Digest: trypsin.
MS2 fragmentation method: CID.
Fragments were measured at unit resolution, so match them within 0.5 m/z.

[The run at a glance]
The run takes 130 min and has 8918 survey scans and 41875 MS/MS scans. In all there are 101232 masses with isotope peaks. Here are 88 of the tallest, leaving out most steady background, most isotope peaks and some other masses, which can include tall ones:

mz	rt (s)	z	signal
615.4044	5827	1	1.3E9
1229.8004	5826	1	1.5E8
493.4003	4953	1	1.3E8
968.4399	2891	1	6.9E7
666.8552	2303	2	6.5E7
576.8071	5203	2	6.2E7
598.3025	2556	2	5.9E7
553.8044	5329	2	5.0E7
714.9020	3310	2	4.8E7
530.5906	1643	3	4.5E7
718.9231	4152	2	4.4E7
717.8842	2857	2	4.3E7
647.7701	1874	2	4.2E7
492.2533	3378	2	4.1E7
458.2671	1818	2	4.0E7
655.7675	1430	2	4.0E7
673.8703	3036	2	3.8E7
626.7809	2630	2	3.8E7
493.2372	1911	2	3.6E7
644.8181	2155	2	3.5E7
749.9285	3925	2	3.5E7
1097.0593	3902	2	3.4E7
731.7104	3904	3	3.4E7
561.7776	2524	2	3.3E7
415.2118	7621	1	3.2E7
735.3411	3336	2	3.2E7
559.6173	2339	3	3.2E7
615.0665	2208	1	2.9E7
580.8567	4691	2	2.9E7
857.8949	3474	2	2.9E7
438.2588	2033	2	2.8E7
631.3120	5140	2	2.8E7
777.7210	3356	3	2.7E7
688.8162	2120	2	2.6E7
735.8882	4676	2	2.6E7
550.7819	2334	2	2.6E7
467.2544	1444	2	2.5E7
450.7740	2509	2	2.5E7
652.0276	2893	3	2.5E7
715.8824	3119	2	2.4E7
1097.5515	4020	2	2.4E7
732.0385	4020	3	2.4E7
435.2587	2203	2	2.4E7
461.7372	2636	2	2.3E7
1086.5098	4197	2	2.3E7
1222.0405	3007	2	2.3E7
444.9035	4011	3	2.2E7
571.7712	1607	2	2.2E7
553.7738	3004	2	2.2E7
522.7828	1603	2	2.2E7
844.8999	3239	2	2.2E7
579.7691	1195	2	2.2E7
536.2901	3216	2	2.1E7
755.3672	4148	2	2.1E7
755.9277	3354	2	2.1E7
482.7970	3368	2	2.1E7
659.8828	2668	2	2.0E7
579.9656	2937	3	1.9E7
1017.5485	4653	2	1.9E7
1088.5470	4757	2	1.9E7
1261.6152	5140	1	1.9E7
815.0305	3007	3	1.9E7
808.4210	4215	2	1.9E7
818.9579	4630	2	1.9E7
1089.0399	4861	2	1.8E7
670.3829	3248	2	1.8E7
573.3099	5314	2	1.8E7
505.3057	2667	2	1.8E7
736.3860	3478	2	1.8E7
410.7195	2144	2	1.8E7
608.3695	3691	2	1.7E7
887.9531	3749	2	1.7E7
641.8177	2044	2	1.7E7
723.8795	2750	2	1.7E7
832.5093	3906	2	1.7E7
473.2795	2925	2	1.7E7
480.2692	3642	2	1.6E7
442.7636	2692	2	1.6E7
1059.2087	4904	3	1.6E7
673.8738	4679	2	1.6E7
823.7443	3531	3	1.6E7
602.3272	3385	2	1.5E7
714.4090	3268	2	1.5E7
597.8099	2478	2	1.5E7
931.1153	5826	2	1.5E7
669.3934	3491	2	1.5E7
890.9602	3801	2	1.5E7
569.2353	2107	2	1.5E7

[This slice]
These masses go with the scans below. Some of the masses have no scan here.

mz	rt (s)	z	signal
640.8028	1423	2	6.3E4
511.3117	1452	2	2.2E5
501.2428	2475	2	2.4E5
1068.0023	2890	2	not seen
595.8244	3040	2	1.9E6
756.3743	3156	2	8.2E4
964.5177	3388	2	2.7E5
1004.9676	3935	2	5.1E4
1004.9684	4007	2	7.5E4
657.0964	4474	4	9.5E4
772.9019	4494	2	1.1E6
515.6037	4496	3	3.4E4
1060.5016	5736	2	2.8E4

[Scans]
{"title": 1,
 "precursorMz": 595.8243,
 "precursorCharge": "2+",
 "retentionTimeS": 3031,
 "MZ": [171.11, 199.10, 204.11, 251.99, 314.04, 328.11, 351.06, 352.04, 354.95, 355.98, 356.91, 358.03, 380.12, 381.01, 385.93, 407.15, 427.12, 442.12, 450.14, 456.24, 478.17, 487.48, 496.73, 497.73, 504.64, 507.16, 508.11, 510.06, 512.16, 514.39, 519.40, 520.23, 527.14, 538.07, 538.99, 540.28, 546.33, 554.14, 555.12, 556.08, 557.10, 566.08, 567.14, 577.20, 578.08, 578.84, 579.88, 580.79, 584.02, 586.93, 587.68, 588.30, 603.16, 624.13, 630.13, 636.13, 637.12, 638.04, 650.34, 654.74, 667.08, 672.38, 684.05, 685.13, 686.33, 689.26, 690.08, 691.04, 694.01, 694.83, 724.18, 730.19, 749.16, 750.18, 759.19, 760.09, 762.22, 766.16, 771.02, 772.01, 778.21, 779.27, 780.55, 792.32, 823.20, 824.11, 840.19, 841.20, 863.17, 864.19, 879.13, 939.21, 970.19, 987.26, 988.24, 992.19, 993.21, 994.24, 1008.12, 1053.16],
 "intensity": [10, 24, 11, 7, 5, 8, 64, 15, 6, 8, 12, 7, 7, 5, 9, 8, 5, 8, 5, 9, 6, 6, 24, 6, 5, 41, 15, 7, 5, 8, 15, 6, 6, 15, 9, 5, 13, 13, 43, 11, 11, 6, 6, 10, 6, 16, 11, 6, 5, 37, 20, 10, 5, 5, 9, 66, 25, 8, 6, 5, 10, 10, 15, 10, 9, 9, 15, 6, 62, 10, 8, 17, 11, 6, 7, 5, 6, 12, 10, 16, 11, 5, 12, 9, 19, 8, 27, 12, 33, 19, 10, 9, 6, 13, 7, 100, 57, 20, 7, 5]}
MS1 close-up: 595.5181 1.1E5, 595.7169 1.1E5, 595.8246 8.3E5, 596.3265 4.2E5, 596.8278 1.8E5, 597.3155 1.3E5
Top hit: VVENIEGVFGK (prob. 0.99)
Matched peaks: 171.11: a2, 199.10: b2, 204.11: y2, 328.11: b3, 351.06: y3, 352.04: y3 M+1, 442.12: b4, 450.14: y4, 496.73: y9++, 507.16: y5, 508.11: y5 M+1, 527.14: a5, 538.07: b5-NH3, 546.33: y10++, 555.12: b5, 556.08: b5 M+1, 586.93: precursor-H2O++, 636.13: y6, 637.12: y6 M+1, 667.08: b6-NH3, 684.05: b6, 724.18: b7-NH3, 749.16: y7, 750.18: y7 M+1, 823.20: b8-NH3, 824.11: b8-NH3 M+1, 840.19: b8, 841.20: b8 M+1, 863.17: y8, 864.19: y8 M+1, 987.26: b9, 988.24: b9 M+1, 992.19: y9, 993.21: y9 M+1

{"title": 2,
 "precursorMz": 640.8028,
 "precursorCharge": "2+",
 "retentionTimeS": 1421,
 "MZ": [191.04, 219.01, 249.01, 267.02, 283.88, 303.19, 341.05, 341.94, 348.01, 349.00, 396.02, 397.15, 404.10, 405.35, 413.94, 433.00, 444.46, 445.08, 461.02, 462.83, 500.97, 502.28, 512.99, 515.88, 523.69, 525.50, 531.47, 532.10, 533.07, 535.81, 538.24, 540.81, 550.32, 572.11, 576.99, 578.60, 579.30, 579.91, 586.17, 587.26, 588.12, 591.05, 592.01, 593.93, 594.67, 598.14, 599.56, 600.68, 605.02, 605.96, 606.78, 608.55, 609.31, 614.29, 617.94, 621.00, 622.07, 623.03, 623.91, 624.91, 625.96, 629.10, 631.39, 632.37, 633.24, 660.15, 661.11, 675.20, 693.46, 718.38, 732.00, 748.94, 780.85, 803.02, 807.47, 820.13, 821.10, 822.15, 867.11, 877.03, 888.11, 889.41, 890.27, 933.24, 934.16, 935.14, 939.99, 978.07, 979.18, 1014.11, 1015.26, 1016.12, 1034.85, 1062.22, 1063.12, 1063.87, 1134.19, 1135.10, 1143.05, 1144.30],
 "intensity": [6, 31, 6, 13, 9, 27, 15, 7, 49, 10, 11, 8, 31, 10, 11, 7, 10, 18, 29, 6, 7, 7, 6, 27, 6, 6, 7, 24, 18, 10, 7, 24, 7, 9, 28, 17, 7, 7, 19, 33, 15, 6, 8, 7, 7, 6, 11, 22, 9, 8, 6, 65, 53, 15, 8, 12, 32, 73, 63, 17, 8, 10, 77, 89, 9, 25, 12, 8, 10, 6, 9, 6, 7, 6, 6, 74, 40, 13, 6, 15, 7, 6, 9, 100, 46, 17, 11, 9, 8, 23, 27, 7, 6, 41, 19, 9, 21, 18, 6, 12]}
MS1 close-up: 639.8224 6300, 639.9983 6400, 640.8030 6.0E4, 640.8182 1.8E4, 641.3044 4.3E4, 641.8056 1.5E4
Top hit: M[Oxidation]AELC[Carbamidomethyl]QQTGVK (prob. 0.99)
Matched peaks: 191.04: a2, 219.01: b2, 303.19: y3, 348.01: b3, 404.10: y4, 433.00: a4, 461.02: b4, 532.10: y5, 621.00: b5, 631.39: precursor-H2O++, 660.15: y6, 661.11: y6 M+1, 732.00: b6-NH3, 748.94: b6, 820.13: y7, 821.10: y7 M+1, 877.03: b7, 933.24: y8, 934.16: y8 M+1, 978.07: b8, 1062.22: y9, 1063.12: y9 M+1, 1134.19: b10, 1135.10: b10 M+1

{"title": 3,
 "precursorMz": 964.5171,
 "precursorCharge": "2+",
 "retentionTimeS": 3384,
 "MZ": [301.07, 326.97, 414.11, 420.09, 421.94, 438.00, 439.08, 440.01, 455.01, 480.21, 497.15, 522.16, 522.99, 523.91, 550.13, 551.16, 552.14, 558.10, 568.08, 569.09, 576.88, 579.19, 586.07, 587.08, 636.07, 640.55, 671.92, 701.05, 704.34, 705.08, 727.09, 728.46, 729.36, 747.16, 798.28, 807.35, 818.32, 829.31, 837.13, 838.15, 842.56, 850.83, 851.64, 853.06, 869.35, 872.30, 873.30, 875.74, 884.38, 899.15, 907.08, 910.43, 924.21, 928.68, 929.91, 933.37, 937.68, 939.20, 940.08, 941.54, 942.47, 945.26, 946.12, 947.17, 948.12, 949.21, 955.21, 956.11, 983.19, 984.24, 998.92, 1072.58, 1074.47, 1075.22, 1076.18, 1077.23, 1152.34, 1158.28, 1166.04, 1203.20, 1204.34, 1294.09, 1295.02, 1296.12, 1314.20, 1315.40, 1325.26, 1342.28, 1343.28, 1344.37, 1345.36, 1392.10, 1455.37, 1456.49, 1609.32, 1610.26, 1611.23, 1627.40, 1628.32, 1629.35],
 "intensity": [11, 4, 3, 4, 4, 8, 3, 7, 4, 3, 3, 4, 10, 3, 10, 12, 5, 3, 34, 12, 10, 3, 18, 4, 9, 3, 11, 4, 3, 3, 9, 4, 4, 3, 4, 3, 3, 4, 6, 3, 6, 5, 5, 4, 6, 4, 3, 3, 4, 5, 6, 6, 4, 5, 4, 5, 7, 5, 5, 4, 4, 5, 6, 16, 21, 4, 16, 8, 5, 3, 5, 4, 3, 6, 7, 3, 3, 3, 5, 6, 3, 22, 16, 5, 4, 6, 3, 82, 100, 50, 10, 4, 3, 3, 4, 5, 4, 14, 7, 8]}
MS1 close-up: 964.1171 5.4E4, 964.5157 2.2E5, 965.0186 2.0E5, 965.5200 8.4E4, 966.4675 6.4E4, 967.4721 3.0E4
Top hit: QTAATIPGLNYGNAAALPGK (prob. 0.90)
Matched peaks: 301.07: y3 or b3, 414.11: y4, 455.01: b5-H2O, 558.10: a6, 568.08: b6-H2O, 586.07: b6, 587.08: b6 M+1, 671.92: y14++, 798.28: y9, 853.06: b9, 955.21: precursor-H2O++, 1075.22: y11, 1342.28: y14, 1455.37: y15, 1456.49: y15 M+1, 1627.40: y17 or b17

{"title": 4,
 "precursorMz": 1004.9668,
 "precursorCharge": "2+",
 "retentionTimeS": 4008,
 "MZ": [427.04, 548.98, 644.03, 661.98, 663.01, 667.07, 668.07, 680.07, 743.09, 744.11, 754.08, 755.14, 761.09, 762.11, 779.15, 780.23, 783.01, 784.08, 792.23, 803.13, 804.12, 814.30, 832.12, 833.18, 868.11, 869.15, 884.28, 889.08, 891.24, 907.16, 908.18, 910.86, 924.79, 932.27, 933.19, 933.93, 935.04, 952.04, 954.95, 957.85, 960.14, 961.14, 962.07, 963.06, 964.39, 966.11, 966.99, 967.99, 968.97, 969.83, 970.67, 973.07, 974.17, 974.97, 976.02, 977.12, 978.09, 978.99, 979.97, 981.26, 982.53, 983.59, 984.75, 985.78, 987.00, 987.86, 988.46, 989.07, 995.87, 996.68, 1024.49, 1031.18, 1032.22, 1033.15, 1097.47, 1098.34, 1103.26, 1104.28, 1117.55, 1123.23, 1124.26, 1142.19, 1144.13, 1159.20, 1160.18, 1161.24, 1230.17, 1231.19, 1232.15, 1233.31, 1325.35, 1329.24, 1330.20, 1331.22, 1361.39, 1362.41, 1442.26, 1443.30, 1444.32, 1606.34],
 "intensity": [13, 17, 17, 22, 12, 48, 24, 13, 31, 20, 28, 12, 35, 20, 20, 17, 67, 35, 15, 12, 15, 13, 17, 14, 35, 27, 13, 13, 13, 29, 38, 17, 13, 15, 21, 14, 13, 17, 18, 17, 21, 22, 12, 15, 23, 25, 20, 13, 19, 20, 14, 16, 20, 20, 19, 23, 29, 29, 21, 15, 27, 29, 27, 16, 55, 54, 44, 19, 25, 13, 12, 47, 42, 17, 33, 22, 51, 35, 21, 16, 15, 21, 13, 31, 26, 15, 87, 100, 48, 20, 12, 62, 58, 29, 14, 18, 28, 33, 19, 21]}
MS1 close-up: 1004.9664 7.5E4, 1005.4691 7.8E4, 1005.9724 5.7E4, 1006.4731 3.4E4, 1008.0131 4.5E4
Top hit: GSGSN[Deamidated]YIVAQYNSPFEFK (prob. 0.90)
Matched peaks: 548.98: b6-H2O, 661.98: b7-H2O, 667.07: y5, 668.07: y5 M+1, 680.07: b7, 754.08: y6, 755.14: y6 M+1, 761.09: b8-H2O, 779.15: b8, 803.13: y13++, 832.12: b9-H2O, 868.11: y7, 960.14: b10-H2O, 961.14: b10-NH3, 962.07: b10-NH3 M+1, 978.09: b10, 995.87: precursor-H2O++, 1031.18: y8, 1123.23: b11-H2O, 1142.19: y9-NH3, 1159.20: y9, 1160.18: y9 M+1, 1230.17: y10, 1329.24: y11, 1330.20: y11 M+1

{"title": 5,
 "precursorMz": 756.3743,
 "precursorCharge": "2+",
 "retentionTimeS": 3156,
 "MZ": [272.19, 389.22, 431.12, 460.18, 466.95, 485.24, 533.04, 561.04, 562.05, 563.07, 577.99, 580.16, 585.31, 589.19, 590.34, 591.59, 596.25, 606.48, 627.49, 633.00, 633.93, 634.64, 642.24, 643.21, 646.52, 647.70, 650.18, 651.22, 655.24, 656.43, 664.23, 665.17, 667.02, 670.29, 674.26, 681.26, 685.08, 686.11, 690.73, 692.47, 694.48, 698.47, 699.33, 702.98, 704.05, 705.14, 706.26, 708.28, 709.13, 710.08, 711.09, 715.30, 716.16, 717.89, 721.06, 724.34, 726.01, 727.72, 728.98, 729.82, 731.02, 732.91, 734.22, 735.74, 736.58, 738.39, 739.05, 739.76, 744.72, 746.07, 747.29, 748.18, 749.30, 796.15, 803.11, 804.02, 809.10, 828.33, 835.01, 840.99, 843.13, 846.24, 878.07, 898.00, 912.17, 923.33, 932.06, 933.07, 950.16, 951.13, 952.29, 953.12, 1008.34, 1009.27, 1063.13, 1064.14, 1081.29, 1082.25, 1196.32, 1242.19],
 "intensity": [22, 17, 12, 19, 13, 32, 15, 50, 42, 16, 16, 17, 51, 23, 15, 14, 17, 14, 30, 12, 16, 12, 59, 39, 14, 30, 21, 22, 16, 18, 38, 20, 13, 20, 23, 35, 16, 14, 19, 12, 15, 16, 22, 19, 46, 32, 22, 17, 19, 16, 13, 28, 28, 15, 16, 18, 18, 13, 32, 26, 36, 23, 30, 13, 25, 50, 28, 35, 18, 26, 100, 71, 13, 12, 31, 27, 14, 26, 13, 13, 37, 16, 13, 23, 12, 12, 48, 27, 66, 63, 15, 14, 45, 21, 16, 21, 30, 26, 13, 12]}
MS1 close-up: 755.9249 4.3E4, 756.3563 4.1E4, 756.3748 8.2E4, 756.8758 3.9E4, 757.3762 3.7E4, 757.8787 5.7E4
Top hit: LATYMEVDEATLR (prob. 0.99)
Matched peaks: 389.22: y3, 431.12: b4-H2O, 460.18: y4, 580.16: b5, 589.19: y5, 664.23: y11++, 704.05: y6, 709.13: b6, 747.29: precursor-H2O++, 803.11: y7, 923.33: b8, 932.06: y8, 933.07: y8 M+1, 1063.13: y9

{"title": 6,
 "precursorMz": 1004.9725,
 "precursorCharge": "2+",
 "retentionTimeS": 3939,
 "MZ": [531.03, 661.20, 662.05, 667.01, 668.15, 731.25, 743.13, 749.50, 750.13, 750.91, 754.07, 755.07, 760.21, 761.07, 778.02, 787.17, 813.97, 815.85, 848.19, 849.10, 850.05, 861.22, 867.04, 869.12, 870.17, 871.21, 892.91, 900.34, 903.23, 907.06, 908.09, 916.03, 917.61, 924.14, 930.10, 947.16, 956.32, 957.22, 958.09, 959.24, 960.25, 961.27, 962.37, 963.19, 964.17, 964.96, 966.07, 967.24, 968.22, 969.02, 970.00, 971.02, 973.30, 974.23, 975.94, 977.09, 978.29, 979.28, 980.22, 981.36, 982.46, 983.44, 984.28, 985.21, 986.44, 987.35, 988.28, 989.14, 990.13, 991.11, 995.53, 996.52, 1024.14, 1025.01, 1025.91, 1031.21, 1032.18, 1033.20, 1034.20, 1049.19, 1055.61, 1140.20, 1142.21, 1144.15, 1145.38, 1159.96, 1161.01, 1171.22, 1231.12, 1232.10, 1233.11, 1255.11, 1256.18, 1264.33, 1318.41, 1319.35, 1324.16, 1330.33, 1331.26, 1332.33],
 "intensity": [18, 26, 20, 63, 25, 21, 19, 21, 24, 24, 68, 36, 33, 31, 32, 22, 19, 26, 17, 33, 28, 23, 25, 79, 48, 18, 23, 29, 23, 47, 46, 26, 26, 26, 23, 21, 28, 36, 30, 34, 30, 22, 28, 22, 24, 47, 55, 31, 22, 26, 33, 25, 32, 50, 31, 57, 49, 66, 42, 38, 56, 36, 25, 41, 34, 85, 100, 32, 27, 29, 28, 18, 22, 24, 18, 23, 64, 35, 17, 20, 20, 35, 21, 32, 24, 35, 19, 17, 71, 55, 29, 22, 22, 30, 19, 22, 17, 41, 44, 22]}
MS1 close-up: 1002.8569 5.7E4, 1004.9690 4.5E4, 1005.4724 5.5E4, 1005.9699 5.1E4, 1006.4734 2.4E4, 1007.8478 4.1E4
Top hit: none found

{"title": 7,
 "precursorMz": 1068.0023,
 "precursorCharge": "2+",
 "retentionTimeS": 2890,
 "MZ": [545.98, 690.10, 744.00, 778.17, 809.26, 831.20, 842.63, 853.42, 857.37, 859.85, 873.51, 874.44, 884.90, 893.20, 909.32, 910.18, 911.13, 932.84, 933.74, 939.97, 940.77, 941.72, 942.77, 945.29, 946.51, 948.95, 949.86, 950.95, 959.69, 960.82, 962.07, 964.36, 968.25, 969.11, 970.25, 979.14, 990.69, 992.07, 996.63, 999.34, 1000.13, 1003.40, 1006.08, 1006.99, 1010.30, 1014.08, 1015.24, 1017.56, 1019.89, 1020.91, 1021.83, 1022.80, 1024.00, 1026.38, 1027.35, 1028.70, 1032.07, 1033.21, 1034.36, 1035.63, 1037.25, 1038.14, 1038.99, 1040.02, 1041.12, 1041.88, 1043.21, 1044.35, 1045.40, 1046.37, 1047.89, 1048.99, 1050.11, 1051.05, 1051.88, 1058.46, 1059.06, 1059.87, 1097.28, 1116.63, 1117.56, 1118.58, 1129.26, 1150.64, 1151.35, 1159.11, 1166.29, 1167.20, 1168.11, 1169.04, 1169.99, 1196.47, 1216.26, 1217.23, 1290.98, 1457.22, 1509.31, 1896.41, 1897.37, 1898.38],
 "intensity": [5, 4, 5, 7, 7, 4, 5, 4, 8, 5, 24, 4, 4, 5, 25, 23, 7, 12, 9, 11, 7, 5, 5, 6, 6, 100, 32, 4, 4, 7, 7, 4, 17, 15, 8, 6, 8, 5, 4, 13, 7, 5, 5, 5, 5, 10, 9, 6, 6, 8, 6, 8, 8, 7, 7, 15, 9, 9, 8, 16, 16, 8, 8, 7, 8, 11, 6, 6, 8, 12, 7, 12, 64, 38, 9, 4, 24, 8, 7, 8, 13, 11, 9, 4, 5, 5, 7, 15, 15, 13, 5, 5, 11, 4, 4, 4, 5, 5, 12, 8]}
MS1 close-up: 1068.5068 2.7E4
Top hit: HTPGTFTNQLQTTFC[Carbamidomethyl]EPR (prob. 0.90)
Matched peaks: 809.26: y6, 939.97: y16-H2O++, 948.95: y16++, 990.69: y17-H2O++, 999.34: y17++, 1059.06: precursor-H2O++

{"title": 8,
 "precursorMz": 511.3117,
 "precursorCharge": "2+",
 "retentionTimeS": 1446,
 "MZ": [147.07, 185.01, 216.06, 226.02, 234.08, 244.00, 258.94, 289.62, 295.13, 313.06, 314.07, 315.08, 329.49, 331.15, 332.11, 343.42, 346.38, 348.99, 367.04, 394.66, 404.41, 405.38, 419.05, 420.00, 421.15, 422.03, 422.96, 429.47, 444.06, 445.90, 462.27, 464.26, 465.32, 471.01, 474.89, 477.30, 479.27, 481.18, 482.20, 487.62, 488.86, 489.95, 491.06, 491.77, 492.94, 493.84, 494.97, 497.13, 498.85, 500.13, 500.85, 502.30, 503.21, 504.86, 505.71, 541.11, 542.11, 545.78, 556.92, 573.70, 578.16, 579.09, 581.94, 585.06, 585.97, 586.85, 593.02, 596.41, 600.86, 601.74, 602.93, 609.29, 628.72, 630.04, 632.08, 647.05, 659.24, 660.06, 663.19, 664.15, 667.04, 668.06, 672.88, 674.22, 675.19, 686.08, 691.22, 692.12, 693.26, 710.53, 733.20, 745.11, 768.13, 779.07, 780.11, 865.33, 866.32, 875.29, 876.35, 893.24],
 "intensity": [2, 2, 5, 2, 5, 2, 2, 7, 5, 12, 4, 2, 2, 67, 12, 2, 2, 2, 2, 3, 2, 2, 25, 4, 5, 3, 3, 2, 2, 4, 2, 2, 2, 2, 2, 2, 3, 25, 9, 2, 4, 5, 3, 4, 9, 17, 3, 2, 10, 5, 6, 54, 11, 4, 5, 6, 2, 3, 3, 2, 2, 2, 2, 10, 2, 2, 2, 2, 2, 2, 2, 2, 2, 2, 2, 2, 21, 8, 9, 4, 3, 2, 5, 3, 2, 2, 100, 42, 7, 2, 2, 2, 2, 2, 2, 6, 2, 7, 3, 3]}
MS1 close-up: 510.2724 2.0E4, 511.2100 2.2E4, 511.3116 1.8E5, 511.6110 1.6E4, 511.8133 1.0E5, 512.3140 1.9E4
Top hit: RPLNPLPSK (prob. 0.99)
Matched peaks: 147.07: y1, 216.06: y2-H2O, 226.02: a2, 234.08: y2, 313.06: y3-H2O, 331.15: y3, 348.99: b3-H2O, 444.06: y4, 481.18: b4, 482.20: b4 M+1, 502.30: precursor-H2O++, 541.11: y5, 542.11: y5 M+1, 663.19: a6, 674.22: b6-NH3, 675.19: b6-NH3 M+1, 691.22: b6, 692.12: b6 M+1, 865.33: y8, 866.32: y8 M+1, 875.29: b8, 876.35: b8 M+1

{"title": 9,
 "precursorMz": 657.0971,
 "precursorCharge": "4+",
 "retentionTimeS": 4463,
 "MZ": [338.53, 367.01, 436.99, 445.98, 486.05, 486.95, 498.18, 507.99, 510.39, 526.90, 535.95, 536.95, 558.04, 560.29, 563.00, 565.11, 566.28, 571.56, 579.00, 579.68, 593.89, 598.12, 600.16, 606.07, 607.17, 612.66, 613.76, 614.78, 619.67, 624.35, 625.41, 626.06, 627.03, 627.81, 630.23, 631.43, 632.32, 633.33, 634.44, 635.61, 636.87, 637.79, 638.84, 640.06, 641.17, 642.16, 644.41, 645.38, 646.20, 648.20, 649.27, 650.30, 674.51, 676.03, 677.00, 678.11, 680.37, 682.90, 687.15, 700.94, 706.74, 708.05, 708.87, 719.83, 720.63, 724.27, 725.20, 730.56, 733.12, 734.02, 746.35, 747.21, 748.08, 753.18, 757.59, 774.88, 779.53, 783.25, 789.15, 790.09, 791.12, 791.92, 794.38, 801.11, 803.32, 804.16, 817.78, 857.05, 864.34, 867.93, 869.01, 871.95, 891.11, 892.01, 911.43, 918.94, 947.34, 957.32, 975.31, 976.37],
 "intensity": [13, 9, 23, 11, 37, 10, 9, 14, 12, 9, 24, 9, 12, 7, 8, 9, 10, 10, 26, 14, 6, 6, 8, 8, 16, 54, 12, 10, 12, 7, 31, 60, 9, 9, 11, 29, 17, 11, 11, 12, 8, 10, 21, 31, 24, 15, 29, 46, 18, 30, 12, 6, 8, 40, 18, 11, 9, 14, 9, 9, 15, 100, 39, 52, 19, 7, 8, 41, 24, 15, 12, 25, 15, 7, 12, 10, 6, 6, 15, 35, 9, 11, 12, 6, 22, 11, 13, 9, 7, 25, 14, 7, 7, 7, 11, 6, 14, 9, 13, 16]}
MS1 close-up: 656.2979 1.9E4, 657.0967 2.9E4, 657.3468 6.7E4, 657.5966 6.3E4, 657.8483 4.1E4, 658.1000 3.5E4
Top hit: IKEDPSLKPILEEIETGGPAAMMR (prob. 0.99)
Matched peaks: 436.99: y3, 486.05: b4, 486.95: b4 M+1, 507.99: y4, 565.11: b5-H2O, 579.00: y5, 612.66: b16+++, 676.03: y6, 677.00: y6 M+1, 730.56: b21+++, 733.12: y7, 734.02: y7 M+1, 753.18: y14++, 783.25: b7, 790.09: y8, 791.12: y8 M+1, 803.32: b14++, 867.93: b15++, 891.11: y9, 975.31: b18++

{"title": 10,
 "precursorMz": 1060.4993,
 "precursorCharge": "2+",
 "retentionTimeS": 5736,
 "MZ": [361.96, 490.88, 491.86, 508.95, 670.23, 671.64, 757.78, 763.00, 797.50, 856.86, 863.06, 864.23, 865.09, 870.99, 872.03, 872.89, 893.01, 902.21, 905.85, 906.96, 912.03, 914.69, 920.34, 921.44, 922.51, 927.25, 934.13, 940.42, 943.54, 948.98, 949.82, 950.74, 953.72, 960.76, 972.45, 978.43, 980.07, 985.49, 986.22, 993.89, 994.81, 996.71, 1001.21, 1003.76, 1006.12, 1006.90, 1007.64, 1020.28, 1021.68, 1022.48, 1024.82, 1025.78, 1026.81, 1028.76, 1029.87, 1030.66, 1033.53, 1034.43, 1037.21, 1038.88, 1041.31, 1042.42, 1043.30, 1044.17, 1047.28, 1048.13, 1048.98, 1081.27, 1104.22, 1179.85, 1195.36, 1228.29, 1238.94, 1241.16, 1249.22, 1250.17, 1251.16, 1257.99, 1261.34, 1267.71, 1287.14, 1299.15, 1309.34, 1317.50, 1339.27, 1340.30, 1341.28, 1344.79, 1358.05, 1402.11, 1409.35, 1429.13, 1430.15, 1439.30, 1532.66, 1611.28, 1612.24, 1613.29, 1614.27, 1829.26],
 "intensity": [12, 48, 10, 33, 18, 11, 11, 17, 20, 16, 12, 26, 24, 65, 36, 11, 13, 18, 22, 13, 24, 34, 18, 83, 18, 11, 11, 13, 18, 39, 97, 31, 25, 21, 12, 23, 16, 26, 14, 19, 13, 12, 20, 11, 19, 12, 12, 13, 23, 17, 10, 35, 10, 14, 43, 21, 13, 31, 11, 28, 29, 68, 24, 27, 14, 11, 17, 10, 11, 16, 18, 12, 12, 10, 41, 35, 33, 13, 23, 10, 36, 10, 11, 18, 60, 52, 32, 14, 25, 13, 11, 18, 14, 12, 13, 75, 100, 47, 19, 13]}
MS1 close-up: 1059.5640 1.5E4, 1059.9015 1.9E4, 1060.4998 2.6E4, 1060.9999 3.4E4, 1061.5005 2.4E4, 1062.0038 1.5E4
Top hit: DYTEPPPAPLFEAGELTSW (prob. 0.25)
Matched peaks: 361.96: b3-H2O, 490.88: b4-H2O, 491.86: b4-H2O M+1, 508.95: b4, 763.00: y7, 870.99: b8, 872.03: b8 M+1, 1081.27: b10, 1228.29: b11, 1249.22: y11, 1250.17: y11 M+1, 1339.27: b12-H2O, 1340.30: b12-H2O M+1

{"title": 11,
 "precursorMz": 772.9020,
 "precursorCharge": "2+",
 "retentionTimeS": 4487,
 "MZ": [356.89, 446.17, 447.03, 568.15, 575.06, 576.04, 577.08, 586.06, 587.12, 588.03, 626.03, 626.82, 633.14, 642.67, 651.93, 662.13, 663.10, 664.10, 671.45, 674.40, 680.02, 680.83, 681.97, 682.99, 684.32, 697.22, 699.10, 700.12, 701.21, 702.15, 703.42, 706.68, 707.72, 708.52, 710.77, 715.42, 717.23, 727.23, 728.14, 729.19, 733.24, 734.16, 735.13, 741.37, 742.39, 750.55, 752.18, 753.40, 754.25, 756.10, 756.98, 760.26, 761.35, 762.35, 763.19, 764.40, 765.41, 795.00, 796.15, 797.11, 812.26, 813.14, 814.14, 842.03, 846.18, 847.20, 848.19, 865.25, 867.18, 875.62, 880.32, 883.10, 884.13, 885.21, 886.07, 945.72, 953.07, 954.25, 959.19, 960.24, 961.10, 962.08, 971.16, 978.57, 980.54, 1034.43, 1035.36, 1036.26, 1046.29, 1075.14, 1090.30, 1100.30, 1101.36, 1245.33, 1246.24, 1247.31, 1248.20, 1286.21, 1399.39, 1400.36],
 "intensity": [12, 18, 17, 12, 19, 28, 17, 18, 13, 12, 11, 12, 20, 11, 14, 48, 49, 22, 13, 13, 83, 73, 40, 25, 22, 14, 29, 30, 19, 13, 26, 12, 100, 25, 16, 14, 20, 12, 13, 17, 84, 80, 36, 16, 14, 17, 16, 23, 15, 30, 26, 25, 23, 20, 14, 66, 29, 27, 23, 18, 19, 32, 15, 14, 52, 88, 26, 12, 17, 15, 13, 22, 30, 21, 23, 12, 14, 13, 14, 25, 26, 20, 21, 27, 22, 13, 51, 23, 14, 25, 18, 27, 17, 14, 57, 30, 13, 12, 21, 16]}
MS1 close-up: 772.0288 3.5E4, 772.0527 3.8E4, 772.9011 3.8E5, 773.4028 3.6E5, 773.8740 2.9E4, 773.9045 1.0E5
Top hit: DALGNDIIASEWLK (prob. 0.99)
Matched peaks: 356.89: b4, 446.17: y3, 568.15: b6-H2O, 575.06: y4, 586.06: b6, 662.13: y5, 680.02: y12++, 699.10: b7, 733.24: y6, 812.26: b8, 846.18: y7, 865.25: b9-H2O, 959.19: y8, 1245.33: y11

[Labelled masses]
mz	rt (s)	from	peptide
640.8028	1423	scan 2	M[Oxidation]AELC[Carbamidomethyl]QQTGVK
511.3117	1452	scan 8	RPLNPLPSK
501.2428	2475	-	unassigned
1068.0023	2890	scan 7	HTPGTFTNQLQTTFC[Carbamidomethyl]EPR
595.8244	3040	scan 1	VVENIEGVFGK
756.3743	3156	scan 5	LATYMEVDEATLR
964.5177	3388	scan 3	QTAATIPGLNYGNAAALPGK
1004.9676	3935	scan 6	unassigned
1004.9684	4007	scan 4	GSGSN[Deamidated]YIVAQYNSPFEFK
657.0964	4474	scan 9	IKEDPSLKPILEEIETGGPAAMMR
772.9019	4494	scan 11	DALGNDIIASEWLK
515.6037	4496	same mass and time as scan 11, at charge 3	DALGNDIIASEWLK
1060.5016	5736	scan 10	DYTEPPPAPLFEAGELTSW (only a guess)